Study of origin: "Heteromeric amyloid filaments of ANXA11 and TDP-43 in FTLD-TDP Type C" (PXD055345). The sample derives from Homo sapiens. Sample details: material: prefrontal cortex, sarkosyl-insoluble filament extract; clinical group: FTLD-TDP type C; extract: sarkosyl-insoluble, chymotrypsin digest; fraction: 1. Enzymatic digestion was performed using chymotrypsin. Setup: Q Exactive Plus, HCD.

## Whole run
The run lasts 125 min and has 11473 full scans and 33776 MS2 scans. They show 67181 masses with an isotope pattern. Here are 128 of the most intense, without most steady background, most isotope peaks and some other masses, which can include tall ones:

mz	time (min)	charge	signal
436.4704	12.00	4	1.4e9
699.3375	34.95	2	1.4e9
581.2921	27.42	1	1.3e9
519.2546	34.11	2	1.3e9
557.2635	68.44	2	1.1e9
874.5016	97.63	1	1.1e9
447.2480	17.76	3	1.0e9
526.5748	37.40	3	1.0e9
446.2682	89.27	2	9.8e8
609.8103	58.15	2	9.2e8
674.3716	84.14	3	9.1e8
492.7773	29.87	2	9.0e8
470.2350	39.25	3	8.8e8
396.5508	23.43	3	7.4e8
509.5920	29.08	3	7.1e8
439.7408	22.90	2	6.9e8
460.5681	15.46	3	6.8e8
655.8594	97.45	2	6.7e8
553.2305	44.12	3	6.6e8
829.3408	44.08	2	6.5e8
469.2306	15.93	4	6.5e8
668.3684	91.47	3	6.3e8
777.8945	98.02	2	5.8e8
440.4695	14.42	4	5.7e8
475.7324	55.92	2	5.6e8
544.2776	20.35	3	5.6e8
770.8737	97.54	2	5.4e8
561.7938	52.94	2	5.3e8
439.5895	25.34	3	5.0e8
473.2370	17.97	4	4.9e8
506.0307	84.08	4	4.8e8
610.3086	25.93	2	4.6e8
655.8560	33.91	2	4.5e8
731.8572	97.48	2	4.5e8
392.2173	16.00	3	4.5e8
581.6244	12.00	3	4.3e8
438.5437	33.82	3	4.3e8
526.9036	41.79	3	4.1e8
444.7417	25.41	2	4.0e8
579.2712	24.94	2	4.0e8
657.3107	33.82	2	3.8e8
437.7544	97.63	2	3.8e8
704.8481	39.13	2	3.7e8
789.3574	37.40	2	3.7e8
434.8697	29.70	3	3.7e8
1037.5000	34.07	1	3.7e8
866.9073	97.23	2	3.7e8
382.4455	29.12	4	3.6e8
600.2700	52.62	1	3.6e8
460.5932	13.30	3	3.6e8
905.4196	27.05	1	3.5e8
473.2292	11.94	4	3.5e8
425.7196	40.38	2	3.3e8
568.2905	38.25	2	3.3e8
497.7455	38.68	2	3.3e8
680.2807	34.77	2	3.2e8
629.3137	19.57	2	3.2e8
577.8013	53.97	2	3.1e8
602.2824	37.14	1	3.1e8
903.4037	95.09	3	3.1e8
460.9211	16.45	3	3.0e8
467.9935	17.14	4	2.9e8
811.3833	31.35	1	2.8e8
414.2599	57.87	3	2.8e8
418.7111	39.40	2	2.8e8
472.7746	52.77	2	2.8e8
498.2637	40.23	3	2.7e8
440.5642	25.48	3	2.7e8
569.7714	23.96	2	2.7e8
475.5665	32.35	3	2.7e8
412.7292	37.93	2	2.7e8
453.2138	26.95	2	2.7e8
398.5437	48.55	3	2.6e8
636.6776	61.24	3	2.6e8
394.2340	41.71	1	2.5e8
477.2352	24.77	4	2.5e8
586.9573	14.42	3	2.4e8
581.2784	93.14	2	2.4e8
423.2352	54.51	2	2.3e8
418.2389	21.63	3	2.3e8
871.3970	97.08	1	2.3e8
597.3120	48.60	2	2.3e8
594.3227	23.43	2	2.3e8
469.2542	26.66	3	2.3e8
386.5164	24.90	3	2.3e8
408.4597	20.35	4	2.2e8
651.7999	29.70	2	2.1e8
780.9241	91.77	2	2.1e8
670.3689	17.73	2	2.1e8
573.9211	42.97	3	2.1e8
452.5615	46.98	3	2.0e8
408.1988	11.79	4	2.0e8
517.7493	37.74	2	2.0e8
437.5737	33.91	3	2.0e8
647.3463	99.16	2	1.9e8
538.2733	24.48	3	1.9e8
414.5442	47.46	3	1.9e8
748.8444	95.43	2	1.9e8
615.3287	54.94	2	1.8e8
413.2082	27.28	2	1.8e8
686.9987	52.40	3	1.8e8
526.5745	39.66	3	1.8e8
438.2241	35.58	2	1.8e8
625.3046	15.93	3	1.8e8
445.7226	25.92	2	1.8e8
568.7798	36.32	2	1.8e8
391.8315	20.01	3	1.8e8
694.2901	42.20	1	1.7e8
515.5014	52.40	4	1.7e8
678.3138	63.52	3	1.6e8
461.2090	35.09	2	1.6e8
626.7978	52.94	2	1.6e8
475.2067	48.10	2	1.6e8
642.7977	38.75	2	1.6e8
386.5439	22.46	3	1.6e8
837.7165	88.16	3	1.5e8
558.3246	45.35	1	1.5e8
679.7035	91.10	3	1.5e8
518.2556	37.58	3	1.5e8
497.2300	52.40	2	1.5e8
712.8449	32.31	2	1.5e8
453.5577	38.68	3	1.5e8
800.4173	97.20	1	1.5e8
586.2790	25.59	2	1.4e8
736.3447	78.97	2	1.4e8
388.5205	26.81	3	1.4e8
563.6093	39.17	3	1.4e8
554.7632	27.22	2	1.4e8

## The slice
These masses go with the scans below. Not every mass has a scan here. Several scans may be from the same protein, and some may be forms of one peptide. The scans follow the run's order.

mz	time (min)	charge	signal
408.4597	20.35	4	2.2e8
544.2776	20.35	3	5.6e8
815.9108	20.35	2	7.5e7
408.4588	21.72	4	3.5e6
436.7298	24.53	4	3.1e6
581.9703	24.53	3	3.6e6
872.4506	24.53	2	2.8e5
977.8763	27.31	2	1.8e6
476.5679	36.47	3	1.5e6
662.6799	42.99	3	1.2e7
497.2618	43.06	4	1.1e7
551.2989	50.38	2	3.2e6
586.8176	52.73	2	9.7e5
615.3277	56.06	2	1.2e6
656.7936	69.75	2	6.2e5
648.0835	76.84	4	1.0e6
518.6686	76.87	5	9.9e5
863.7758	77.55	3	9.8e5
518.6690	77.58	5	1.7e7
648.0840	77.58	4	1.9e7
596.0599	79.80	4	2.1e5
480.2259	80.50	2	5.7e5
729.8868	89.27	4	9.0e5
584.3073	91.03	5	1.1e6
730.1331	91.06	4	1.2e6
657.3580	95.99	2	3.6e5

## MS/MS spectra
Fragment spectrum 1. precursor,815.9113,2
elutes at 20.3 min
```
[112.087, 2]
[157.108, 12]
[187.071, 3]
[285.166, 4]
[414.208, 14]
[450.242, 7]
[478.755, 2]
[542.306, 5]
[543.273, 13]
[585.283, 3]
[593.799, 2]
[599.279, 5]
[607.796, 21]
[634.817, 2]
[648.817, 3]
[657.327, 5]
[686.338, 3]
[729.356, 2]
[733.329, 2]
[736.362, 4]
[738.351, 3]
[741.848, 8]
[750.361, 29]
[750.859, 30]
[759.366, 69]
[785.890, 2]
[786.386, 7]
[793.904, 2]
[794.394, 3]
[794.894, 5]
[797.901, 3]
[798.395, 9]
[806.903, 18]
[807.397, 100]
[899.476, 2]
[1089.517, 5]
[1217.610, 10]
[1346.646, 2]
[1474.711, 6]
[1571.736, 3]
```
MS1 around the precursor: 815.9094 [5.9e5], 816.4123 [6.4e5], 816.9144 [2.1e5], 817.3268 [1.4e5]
Assignment: RQEKGGSRGEEVGEL [almost certain, 99%]
From: 2',3'-cyclic-nucleotide 3'-phosphodiesterase (CNP, P09543)
Labelled peaks: 807.397 is precursor-NH3(2+) | 750.859 is b14(2+) iso1 | 750.361 is b14(2+) | 607.796 is b11(2+) | 806.903 is precursor-H2O(2+) | 414.208 is b3 | 543.273 is b10(2+) | 1217.610 is y12 | 741.848 is b14-NH3(2+) | 450.242 is b8(2+) | 1474.711 is y14 | 599.279 is b11-NH3(2+) | 657.327 is b12(2+) | 542.306 is b4 | 1089.517 is y11 | 285.166 is b2 | 648.817 is b12-NH3(2+) | 187.071 is internal GE | 112.087 is imm. R-NH3 | 1346.646 is y13 | 478.755 is b9(2+) | 899.476 is b8

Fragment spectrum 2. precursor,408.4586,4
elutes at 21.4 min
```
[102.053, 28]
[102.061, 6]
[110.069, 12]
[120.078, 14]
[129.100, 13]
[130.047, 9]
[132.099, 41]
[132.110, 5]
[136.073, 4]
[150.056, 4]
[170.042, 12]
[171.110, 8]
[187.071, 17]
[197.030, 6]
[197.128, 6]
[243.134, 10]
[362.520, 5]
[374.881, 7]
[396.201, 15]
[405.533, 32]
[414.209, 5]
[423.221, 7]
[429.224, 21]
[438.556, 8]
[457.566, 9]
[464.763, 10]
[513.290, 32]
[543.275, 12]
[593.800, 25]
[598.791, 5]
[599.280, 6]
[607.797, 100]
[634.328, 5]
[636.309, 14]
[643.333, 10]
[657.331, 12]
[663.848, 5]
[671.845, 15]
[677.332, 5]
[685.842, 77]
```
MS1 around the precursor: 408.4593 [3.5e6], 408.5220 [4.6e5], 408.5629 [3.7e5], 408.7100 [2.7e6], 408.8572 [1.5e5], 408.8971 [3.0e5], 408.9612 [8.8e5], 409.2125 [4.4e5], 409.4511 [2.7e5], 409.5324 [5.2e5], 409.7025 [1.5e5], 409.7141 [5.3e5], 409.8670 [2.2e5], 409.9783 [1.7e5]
The same neutral mass as scan 1, at another charge. Recurring here: that scan's b3, b10(2+), b11(2+) and b12(2+).
Assignment: RQEKGGSRGEEVGEL [highly likely, 90%]
From: 2',3'-cyclic-nucleotide 3'-phosphodiesterase (CNP, P09543)
Labelled peaks: 607.797 is b11(2+) | 685.842 is b13(2+) | 132.099 is y1 | 405.533 is b11(3+) | 187.071 is internal GE | 396.201 is b3-H2O | 657.331 is b12(2+) | 543.275 is b10(2+) | 243.134 is y2-H2O | 457.566 is b13(3+) | 438.556 is b12(3+) | 599.280 is b11-NH3(2+) | 414.209 is b3 | 598.791 is b11-H2O(2+) | 677.332 is b13-NH3(2+) | 362.520 is b10(3+)

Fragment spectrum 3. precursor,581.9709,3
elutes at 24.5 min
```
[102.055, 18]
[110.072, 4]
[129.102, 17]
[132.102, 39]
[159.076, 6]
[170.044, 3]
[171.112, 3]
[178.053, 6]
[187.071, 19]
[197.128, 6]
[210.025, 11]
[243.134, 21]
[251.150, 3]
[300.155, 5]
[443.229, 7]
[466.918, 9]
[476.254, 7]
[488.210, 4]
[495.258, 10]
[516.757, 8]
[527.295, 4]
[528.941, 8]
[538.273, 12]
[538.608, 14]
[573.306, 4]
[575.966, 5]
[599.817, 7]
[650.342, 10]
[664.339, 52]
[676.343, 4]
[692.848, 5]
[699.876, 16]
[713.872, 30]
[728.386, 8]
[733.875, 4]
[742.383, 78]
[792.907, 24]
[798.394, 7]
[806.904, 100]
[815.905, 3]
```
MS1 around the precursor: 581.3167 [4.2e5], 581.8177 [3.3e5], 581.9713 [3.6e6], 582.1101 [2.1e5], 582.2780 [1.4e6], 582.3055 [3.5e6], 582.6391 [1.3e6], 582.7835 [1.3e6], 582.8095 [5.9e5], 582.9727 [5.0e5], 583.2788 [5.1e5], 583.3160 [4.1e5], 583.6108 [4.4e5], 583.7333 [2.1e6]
Relative to scan 1, the neutral mass is about 113.08 Da heavier. Shifted by that mass, divided by the ion's charge: scan 1's b3 to 527.295 (b4 here), b10(2+) to 599.817 (b11(2+) here), b11(2+) to 664.339 (b12(2+) here), b12(2+) to 713.872 (b13(2+) here), b14(2+) to 806.904 (b15(2+) here).
Assignment: LRQEKGGSRGEEVGEL [almost certain, 99%]
From: 2',3'-cyclic-nucleotide 3'-phosphodiesterase (CNP, P09543)
Labelled peaks: 806.904 is b15(2+) | 742.383 is b14(2+) | 664.339 is b12(2+) | 132.102 is y1 | 713.872 is b13(2+) | 243.134 is y2-H2O | 187.071 is internal GE | 102.055 is imm. E | 798.394 is b15-NH3(2+) | 599.817 is b11(2+) | 159.076 is internal GE-CO | 300.155 is y3-H2O | 575.966 is precursor-H2O(3+) | 733.875 is b14-NH3(2+) | 527.295 is b4 | 815.905 is y15(2+)

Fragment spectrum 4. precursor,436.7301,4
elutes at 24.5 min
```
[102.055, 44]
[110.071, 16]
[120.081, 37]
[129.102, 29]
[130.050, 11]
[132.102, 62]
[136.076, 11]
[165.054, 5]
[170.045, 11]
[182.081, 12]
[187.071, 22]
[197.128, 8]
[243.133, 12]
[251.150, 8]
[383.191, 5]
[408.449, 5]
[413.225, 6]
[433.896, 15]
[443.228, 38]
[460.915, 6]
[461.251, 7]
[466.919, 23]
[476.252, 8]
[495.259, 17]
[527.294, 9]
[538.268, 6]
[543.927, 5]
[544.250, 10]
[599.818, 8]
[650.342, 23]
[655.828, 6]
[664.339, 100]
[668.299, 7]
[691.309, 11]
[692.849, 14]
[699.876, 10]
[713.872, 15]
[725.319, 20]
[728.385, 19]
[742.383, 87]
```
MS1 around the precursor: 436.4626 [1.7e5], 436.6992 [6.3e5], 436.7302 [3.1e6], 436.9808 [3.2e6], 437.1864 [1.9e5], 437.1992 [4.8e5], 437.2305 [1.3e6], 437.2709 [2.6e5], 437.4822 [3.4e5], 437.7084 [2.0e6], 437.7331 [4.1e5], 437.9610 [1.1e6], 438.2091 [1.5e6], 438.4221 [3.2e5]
The same neutral mass as scan 3, in a different charge state and at about the same time. The peaks in common include that scan's b4, b11(2+), b12(2+), b13(2+), b14(2+) and y1.
Assignment: LRQEKGGSRGEEVGEL [highly likely, 90%]
From: 2',3'-cyclic-nucleotide 3'-phosphodiesterase (CNP, P09543)
Labelled peaks: 664.339 is b12(2+) | 742.383 is b14(2+) | 132.102 is y1 | 102.055 is imm. E | 443.228 is b12(3+) | 187.071 is internal GE | 495.259 is b14(3+) | 713.872 is b13(2+) | 243.133 is y2-H2O | 527.294 is b4 | 599.818 is b11(2+) | 476.252 is b13(3+) | 538.268 is b15(3+) | 655.828 is b12-NH3(2+)

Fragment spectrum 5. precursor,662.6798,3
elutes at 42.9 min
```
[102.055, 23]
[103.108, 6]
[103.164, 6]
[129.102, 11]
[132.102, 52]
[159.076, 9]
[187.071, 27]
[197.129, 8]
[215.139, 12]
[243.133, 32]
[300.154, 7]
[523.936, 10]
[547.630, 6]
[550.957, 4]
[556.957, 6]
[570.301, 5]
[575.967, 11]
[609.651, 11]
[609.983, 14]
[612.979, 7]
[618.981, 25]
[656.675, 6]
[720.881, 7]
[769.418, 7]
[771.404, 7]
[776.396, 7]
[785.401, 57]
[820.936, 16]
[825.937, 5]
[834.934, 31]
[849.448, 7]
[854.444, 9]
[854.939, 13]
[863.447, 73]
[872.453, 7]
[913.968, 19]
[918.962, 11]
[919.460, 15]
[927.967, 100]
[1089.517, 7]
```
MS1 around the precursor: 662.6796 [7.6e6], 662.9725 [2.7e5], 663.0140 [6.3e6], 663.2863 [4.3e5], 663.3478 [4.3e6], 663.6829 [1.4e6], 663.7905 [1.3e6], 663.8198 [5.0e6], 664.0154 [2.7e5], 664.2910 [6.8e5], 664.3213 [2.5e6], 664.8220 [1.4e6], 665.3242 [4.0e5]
Relative to scan 4, this peptide measures about 242.13 Da heavier. Recurring here: that scan's y1. Moved by the same mass, divided by the ion's charge: that scan's b4 to 769.418 (b6 here), b11(2+) to 720.881 (b13(2+) here), b12(2+) to 785.401 (b14(2+) here), b13(2+) to 834.934 (b15(2+) here), b14(2+) to 863.447 (b16(2+) here).
Assignment: EILRQEKGGSRGEEVGEL [highly likely, 90%]
From: 2',3'-cyclic-nucleotide 3'-phosphodiesterase (CNP, P09543)
Labelled peaks: 927.967 is b17(2+) | 863.447 is b16(2+) | 785.401 is b14(2+) | 132.102 is y1 | 243.133 is b2 | 834.934 is b15(2+) | 187.071 is internal GE | 102.055 is a1 | 919.460 is b17-NH3(2+) | 854.939 is b16-NH3(2+) | 215.139 is a2 | 918.962 is b17-H2O(2+) | 854.444 is b16-H2O(2+) | 159.076 is internal GE-CO | 1089.517 is y11 | 769.418 is b6 | 776.396 is b14-H2O(2+) | 720.881 is b13(2+) | 300.154 is y3-H2O | 872.453 is y16(2+) | 656.675 is precursor-H2O(3+) | 825.937 is b15-H2O(2+)

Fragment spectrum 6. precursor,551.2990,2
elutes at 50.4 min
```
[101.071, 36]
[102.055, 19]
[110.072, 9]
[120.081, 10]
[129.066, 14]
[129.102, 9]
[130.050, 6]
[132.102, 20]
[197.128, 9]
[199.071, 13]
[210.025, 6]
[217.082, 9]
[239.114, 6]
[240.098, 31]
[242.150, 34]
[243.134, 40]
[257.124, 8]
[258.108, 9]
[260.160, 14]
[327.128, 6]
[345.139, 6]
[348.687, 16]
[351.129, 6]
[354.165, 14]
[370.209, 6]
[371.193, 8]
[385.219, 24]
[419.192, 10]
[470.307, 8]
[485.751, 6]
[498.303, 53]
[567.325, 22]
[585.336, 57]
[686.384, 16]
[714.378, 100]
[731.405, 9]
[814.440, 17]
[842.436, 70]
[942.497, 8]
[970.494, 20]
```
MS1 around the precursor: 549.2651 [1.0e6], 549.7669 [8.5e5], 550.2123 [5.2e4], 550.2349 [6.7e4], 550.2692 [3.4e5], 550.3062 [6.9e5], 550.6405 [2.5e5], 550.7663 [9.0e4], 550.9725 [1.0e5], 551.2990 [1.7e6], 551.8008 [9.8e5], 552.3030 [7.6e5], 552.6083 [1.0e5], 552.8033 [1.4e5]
Assignment: RVELSEQQL [almost certain, 99%]
From: 2',3'-cyclic-nucleotide 3'-phosphodiesterase (CNP, P09543)
Labelled peaks: 714.378 is b6 | 842.436 is b7 | 585.336 is b5 | 498.303 is b4 | 243.134 is y2-NH3 | 101.071 is imm. Q | 242.150 is y2-H2O | 240.098 is internal EQ-H2O | 385.219 is b3 | 567.325 is b5-H2O | 970.494 is b8 | 132.102 is y1 | 102.055 is imm. E | 814.440 is a7 | 686.384 is a6 | 348.687 is b6-H2O(2+) | 260.160 is y2 | 199.071 is internal SE-H2O | 258.108 is internal EQ | 217.082 is internal SE | 257.124 is internal QQ | 371.193 is y3-NH3 | 942.497 is a8 | 470.307 is a4 | 485.751 is b8(2+) | 370.209 is y3-H2O | 327.128 is internal SEQ-H2O | 345.139 is internal SEQ

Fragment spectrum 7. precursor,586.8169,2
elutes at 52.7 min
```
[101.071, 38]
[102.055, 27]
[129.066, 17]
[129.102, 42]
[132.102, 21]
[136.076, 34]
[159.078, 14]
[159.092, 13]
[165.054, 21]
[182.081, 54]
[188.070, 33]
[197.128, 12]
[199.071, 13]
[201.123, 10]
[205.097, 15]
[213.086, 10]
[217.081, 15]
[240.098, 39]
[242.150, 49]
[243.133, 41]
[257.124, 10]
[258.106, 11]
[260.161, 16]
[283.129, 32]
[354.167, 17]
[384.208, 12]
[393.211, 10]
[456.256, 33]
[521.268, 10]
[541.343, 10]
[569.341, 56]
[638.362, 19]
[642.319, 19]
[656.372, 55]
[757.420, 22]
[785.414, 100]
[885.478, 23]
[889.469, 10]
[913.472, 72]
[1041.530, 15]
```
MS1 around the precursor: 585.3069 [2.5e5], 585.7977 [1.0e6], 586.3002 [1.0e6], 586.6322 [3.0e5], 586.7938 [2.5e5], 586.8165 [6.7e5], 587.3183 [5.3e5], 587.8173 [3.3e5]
Relative to scan 6, the neutral mass is about 71.04 Da heavier. The peaks in common include that scan's y1 and y2. Shifted by that mass: scan 6's b3 to 456.256 (b4 here), b4 to 569.341 (b5 here), b5 to 656.372 (b6 here), b6 to 785.414 (b7 here), b7 to 913.472 (b8 here).
Assignment: ARVELSEQQL [almost certain, 99%]
From: 2',3'-cyclic-nucleotide 3'-phosphodiesterase (CNP, P09543)
Labelled peaks: 785.414 is b7 | 913.472 is b8 | 569.341 is b5 | 656.372 is b6 | 242.150 is y2-H2O | 243.133 is y2-NH3 | 240.098 is internal EQ-H2O | 101.071 is imm. Q | 456.256 is b4 | 102.055 is imm. E | 885.478 is a8 | 757.420 is a7 | 132.102 is y1 | 638.362 is b6-H2O | 260.161 is y2 | 1041.530 is b9 | 217.081 is internal SE | 199.071 is internal SE-H2O | 384.208 is b7-H2O(2+) | 258.106 is internal EQ | 393.211 is b7(2+) | 257.124 is internal QQ | 541.343 is a5 | 521.268 is b9(2+) | 201.123 is internal LS

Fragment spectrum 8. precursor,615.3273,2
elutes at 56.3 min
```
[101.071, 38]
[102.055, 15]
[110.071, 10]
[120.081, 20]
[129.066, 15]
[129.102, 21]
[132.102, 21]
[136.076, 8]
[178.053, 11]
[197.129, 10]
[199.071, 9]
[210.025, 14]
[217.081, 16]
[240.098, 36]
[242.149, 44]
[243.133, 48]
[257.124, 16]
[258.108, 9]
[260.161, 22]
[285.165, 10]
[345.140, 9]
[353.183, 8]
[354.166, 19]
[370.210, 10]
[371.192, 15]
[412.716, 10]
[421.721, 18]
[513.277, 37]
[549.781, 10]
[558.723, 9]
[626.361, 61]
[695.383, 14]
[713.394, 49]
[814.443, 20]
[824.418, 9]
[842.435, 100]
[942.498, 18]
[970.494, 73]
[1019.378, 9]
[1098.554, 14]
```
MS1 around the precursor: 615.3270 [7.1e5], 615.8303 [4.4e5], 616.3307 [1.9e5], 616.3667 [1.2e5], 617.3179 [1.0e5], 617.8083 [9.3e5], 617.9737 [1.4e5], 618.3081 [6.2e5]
Relative to scan 7, the neutral mass is about 57.02 Da heavier. Shared peaks include that scan's y1 and y2. Moved by the same mass, divided by the ion's charge: that scan's b4 to 513.277 (b5 here), b5 to 626.361 (b6 here), b6 to 713.394 (b7 here), b7 to 842.435 (b8 here), b7(2+) to 421.721 (b8(2+) here).
Assignment: GARVELSEQQL [almost certain, 99%]
From: 2',3'-cyclic-nucleotide 3'-phosphodiesterase (CNP, P09543)
Labelled peaks: 842.435 is b8 | 970.494 is b9 | 626.361 is b6 | 713.394 is b7 | 243.133 is y2-NH3 | 242.149 is y2-H2O | 101.071 is a2 | 513.277 is b5 | 240.098 is internal EQ-H2O | 260.161 is y2 | 132.102 is y1 | 814.443 is a8 | 942.498 is a9 | 421.721 is b8(2+) | 257.124 is internal QQ | 217.081 is internal SE | 371.192 is y3-NH3 | 129.066 is b2 | 102.055 is imm. E | 1098.554 is b10 | 695.383 is b7-H2O | 370.210 is y3-H2O | 412.716 is b8-H2O(2+) | 549.781 is b10(2+) | 285.165 is b3 | 345.140 is internal SEQ | 199.071 is internal SE-H2O | 824.418 is b8-H2O | 258.108 is internal EQ

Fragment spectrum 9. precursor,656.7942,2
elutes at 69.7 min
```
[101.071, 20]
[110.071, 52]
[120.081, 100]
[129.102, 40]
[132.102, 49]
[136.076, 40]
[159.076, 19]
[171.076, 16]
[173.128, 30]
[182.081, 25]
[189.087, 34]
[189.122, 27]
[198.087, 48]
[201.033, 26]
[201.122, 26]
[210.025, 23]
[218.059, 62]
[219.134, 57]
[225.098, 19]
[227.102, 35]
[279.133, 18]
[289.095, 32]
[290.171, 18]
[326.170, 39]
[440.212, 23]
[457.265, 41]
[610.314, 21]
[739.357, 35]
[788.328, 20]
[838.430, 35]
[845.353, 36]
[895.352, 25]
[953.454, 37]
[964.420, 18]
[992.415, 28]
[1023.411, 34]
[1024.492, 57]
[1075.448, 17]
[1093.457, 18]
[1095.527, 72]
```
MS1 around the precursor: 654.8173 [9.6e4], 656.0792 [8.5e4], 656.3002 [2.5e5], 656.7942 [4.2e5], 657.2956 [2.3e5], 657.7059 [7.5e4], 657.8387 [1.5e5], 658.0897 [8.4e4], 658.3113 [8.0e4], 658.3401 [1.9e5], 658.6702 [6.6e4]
Assignment: GC(+57.02)AADVEAVQTGL and a sodium ion in place of a proton (+21.982 Da), position not fixed by the fragments [highly likely, 90%]
From: 2',3'-cyclic-nucleotide 3'-phosphodiesterase (CNP, P09543)
Labelled peaks: 1095.527 is y11 | 218.059 is b2 | 1024.492 is y10 | 132.102 is y1 | 953.454 is y9 | 739.357 is y7 | 838.430 is y8 | 1023.411 is b10 | 289.095 is b3 | 189.122 is y2 | 895.352 is b9 | 101.071 is imm. Q | 290.171 is y3

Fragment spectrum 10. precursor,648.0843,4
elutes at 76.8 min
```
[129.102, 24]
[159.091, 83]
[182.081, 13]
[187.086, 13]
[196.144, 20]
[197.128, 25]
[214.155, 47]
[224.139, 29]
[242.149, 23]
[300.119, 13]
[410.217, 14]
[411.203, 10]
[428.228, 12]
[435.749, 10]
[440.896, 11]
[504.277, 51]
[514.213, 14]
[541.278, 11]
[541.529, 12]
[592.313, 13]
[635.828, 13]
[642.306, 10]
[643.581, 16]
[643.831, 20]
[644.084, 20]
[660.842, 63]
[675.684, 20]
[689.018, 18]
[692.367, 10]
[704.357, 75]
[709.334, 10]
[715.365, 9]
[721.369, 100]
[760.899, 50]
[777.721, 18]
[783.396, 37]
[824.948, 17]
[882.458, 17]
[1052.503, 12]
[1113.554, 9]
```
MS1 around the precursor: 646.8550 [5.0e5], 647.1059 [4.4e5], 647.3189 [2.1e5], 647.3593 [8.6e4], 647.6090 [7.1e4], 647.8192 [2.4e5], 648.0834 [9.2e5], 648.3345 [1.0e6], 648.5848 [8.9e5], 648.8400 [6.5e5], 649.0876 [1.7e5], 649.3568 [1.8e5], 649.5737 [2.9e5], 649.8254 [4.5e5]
Assignment: QLWPSDVDKLSPTDNLPRGSRAH [highly likely, 90%]
From: 2',3'-cyclic-nucleotide 3'-phosphodiesterase (CNP, P09543)
Labelled peaks: 721.369 is y20(3+) | 159.091 is imm. W | 704.357 is y13(2+) | 660.842 is y12(2+) | 504.277 is y9(2+) | 760.899 is y14(2+) | 214.155 is a2 | 783.396 is y21(3+) | 224.139 is b2-H2O | 242.149 is b2 | 644.084 is precursor-NH3(4+) iso1 | 643.831 is precursor-NH3(4+) | 689.018 is y19(3+) | 882.458 is y16(2+) | 824.948 is y15(2+) | 643.581 is precursor-H2O(4+) | 514.213 is internal PSDVD | 410.217 is b3-H2O | 300.119 is internal PSD | 541.529 is y20(4+) iso1 | 1052.503 is b9-NH3 | 428.228 is b3 | 541.278 is y20(4+) | 440.896 is y12(3+) | 411.203 is b3-NH3 | 642.306 is internal PSDVDK | 709.334 is b6-H2O

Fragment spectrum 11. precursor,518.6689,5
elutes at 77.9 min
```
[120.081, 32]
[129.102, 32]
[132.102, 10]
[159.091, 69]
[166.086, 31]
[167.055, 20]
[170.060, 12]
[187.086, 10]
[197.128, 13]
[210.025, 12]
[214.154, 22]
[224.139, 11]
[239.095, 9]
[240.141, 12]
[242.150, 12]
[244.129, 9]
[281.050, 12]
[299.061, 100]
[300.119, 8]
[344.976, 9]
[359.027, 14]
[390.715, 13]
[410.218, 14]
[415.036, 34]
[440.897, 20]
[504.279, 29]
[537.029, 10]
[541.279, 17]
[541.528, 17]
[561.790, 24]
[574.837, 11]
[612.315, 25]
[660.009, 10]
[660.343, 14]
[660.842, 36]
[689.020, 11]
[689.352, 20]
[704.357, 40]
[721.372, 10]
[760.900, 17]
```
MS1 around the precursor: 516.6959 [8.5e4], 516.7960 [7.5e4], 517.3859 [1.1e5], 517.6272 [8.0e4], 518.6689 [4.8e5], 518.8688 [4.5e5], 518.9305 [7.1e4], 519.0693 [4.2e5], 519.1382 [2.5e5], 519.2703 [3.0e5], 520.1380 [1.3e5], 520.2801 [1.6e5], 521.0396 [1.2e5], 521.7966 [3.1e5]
The same neutral mass as scan 10, at another charge. Shared peaks include that scan's b2, y9(2+), y12(2+), y12(3+), y13(2+), y14(2+), y19(3+) and y20(3+).
Assignment: QLWPSDVDKLSPTDNLPRGSRAH [highly likely, 90%]
From: 2',3'-cyclic-nucleotide 3'-phosphodiesterase (CNP, P09543)
Labelled peaks: 159.091 is imm. W | 704.357 is y13(2+) | 660.842 is y12(2+) | 504.279 is y9(2+) | 612.315 is b5 | 561.790 is y10(2+) | 214.154 is a2 | 440.897 is y12(3+) | 689.352 is y19(3+) iso1 | 760.900 is y14(2+) | 660.343 is y18(3+) iso1 | 410.218 is b3-H2O | 390.715 is y7(2+) | 242.150 is b2 | 224.139 is b2-H2O | 689.020 is y19(3+) | 660.009 is y18(3+) | 721.372 is y20(3+) | 244.129 is internal DK | 300.119 is internal PSD

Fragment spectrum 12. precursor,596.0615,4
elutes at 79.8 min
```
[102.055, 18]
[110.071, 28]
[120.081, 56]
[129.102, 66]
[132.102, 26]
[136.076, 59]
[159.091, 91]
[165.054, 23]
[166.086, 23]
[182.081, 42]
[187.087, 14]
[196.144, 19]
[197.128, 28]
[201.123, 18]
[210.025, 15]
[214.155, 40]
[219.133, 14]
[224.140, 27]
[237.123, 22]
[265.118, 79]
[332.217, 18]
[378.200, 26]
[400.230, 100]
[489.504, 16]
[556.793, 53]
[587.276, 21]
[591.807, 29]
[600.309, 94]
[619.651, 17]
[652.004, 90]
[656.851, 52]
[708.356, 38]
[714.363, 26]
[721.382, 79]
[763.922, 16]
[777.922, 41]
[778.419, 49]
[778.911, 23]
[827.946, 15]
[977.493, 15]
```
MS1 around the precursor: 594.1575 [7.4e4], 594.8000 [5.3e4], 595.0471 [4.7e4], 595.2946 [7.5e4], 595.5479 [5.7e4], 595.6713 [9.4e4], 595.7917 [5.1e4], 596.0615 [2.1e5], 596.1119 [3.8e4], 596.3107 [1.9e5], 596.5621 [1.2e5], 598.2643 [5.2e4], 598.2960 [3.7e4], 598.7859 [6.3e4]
Compared with scan 10, the neutral mass is about 208.09 Da lighter. Shifted by that mass, divided by the ion's charge: that scan's y9(2+) to 400.230 (y7(2+) here), y12(2+) to 556.793 (y10(2+) here), y13(2+) to 600.309 (y11(2+) here), y14(2+) to 656.851 (y12(2+) here), y16(2+) to 778.419 (y14(2+) here).
Assignment: QLWPSDVDKLSPTDNLPRGSR [highly likely, 90%]
From: 2',3'-cyclic-nucleotide 3'-phosphodiesterase (CNP, P09543)
Labelled peaks: 400.230 is y7(2+) | 600.309 is y11(2+) | 159.091 is imm. W | 652.004 is y18(3+) | 556.793 is y10(2+) | 656.851 is y12(2+) | 778.419 is y14(2+) | 214.155 is a2 | 591.807 is b10(2+) | 224.140 is b2-H2O | 201.123 is internal LS | 619.651 is y17(3+) | 827.946 is y15(2+) | 977.493 is y18(2+)

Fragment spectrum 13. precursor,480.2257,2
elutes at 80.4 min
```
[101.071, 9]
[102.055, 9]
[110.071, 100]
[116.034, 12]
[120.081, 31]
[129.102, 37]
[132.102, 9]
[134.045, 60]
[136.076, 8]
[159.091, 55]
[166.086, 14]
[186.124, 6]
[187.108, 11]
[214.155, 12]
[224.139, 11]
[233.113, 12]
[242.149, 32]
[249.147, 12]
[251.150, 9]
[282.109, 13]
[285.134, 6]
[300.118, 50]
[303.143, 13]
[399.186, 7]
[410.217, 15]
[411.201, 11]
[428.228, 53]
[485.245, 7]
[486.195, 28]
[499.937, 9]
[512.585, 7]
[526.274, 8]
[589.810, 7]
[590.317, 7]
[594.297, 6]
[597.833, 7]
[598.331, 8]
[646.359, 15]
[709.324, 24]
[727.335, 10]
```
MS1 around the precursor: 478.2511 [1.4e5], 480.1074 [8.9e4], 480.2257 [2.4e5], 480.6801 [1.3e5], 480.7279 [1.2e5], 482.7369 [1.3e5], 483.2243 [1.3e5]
Assignment: QLWPSDVD [almost certain, 99%]
From: 2',3'-cyclic-nucleotide 3'-phosphodiesterase (CNP, P09543)
Labelled peaks: 134.045 is y1 | 159.091 is imm. W | 428.228 is b3 | 300.118 is internal PSD | 242.149 is b2 | 486.195 is internal WPSD | 709.324 is b6-H2O | 410.217 is b3-H2O | 282.109 is internal PSD-H2O | 214.155 is a2 | 116.034 is y1-H2O | 233.113 is y2 | 224.139 is b2-H2O | 411.201 is b3-NH3 | 727.335 is b6 | 101.071 is a1 | 399.186 is internal PSDV | 594.297 is b5-H2O

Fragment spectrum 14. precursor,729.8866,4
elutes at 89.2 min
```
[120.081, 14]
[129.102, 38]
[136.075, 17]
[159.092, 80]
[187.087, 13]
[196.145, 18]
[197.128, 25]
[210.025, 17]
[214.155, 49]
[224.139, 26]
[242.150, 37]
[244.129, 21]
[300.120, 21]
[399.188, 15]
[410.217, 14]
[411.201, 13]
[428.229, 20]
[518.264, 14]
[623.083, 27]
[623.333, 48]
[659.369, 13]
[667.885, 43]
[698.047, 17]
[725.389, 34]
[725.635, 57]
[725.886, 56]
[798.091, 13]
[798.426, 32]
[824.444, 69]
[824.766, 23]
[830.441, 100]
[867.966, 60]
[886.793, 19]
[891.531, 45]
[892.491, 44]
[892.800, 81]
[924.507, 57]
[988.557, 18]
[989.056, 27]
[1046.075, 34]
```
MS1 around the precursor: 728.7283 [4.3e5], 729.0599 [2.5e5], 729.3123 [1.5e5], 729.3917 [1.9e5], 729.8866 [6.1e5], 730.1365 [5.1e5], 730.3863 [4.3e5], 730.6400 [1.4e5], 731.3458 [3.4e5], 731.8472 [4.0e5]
Relative to scan 11, the neutral mass is about 327.21 Da heavier. Recurring here: that scan's b2. Shifted by that mass, divided by the ion's charge: scan 11's y9(2+) to 667.885 (y12(2+) here), y12(2+) to 824.444 (y15(2+) here), y13(2+) to 867.966 (y16(2+) here), y14(2+) to 924.507 (y17(2+) here), y19(3+) to 798.091 (y22(3+) here).
Assignment: QLWPSDVDKLSPTDNLPRGSRAHITL [highly likely, 90%]
From: 2',3'-cyclic-nucleotide 3'-phosphodiesterase (CNP, P09543)
Labelled peaks: 830.441 is y23(3+) | 159.092 is imm. W | 824.444 is y15(2+) | 867.966 is y16(2+) | 725.635 is precursor-NH3(4+) | 924.507 is y17(2+) | 725.886 is precursor-NH3(4+) iso1 | 214.155 is a2 | 623.333 is y23(4+) iso1 | 667.885 is y12(2+) | 242.150 is b2 | 1046.075 is y19(2+) | 798.426 is y22(3+) iso1 | 623.083 is y23(4+) | 989.056 is y18(2+) iso1 | 224.139 is b2-H2O | 244.129 is internal DK | 300.120 is internal PSD | 428.229 is b3 | 988.557 is y18(2+) | 399.188 is internal PSDV | 410.217 is b3-H2O | 411.201 is b3-NH3 | 659.369 is y18(3+) | 798.091 is y22(3+)

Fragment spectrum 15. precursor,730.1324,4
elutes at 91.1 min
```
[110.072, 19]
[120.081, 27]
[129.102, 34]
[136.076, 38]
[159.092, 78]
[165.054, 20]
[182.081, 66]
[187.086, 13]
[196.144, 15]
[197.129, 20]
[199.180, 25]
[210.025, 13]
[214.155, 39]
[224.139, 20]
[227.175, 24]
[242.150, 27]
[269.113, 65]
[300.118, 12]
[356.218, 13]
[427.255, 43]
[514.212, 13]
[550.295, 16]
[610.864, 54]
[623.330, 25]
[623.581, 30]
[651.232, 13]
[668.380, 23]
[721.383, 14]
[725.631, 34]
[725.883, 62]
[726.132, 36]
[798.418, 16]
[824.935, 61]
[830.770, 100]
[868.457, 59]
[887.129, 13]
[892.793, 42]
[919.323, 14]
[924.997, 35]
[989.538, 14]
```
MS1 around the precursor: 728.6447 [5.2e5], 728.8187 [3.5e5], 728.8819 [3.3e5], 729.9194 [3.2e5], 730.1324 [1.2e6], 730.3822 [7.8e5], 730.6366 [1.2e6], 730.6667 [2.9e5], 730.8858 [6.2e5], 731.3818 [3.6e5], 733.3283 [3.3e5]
Against scan 14, the neutral mass is about 0.98 Da heavier. The peaks in common include scan 14's b2. Shifted by that mass, divided by the ion's charge: scan 14's y12(2+) to 668.380, y15(2+) to 824.935, y16(2+) to 868.457, y17(2+) to 924.997, y22(3+) to 798.418.
Assignment: QLWPSDVDKLSPTDN(+0.98)LPRGSRAHITL [highly likely, 90%]
From: 2',3'-cyclic-nucleotide 3'-phosphodiesterase (CNP, P09543)
Labelled peaks: 830.770 is y23(3+) | 159.092 is imm. W | 725.883 is y13(2+) | 824.935 is y15(2+) | 868.457 is y16(2+) | 610.864 is y11(2+) | 892.793 is y24(3+) | 214.155 is a2 | 924.997 is y17(2+) | 725.631 is precursor-H2O(4+) | 623.581 is y23(4+) iso1 | 242.150 is b2 | 623.330 is y23(4+) | 668.380 is y12(2+) | 224.139 is b2-H2O | 110.072 is imm. H | 550.295 is y15(3+) | 798.418 is y22(3+) | 514.212 is internal PSDVD | 300.118 is internal PSD

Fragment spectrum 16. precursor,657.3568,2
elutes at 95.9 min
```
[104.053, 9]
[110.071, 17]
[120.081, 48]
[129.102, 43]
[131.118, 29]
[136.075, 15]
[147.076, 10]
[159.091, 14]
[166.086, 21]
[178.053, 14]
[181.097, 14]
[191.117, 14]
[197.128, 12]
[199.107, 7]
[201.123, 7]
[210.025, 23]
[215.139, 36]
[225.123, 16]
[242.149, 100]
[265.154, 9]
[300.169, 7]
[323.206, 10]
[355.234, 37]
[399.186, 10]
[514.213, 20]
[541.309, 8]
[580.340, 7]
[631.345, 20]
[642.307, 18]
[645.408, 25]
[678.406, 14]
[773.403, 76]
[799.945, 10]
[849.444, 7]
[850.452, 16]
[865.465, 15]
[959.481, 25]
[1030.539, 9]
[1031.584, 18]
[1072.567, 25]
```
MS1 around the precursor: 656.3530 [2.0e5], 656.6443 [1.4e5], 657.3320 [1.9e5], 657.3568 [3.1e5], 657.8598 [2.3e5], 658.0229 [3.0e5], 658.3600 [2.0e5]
Assignment: LQLWPSDVDKL [highly likely, 85%]
From: 2',3'-cyclic-nucleotide 3'-phosphodiesterase (CNP, P09543)
Labelled peaks: 242.149 is b2 | 773.403 is y7 | 355.234 is b3 | 1072.567 is y9 | 959.481 is y8 | 514.213 is internal PSDVD | 642.307 is internal PSDVDK | 225.123 is b2-NH3 | 159.091 is imm. W | 399.186 is internal PSDV | 541.309 is b4

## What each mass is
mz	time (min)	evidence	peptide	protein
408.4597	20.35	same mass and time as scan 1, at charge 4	RQEKGGSRGEEVGEL	CNP
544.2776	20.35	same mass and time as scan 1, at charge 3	RQEKGGSRGEEVGEL	CNP
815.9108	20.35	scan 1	RQEKGGSRGEEVGEL	CNP
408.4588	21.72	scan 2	RQEKGGSRGEEVGEL	CNP
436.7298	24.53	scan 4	LRQEKGGSRGEEVGEL	CNP
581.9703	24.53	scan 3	LRQEKGGSRGEEVGEL	CNP
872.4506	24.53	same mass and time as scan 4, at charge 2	LRQEKGGSRGEEVGEL	CNP
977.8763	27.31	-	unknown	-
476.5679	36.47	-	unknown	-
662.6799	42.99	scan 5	EILRQEKGGSRGEEVGEL	CNP
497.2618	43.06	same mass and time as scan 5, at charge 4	EILRQEKGGSRGEEVGEL	CNP
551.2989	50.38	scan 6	RVELSEQQL	CNP
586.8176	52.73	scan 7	ARVELSEQQL	CNP
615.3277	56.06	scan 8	GARVELSEQQL	CNP
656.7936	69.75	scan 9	GC(+57.02)AADVEAVQTGL plus a sodium ion in place of a proton (+21.982 Da), site not determined	CNP
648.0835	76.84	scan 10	QLWPSDVDKLSPTDNLPRGSRAH	CNP
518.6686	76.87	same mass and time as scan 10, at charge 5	QLWPSDVDKLSPTDNLPRGSRAH	CNP
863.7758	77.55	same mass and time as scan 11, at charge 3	QLWPSDVDKLSPTDNLPRGSRAH	CNP
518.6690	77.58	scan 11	QLWPSDVDKLSPTDNLPRGSRAH	CNP
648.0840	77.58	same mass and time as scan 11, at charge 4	QLWPSDVDKLSPTDNLPRGSRAH	CNP
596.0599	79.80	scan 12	QLWPSDVDKLSPTDNLPRGSR	CNP
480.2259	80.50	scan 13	QLWPSDVD	CNP
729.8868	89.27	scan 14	QLWPSDVDKLSPTDNLPRGSRAHITL	CNP
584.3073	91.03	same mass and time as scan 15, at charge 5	QLWPSDVDKLSPTDN(+0.98)LPRGSRAHITL	CNP
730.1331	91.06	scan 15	QLWPSDVDKLSPTDN(+0.98)LPRGSRAHITL	CNP
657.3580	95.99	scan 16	LQLWPSDVDKL	CNP

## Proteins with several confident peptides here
- Scans 1, 2, 3, 4, 5, 6, 7, 8, 9, 10, 11, 12, 13, 14, 15 and 16: 12 peptides of 2',3'-cyclic-nucleotide 3'-phosphodiesterase (CNP, P09543). These scans cover residues 297-346 and 350-367 of its 421 residues.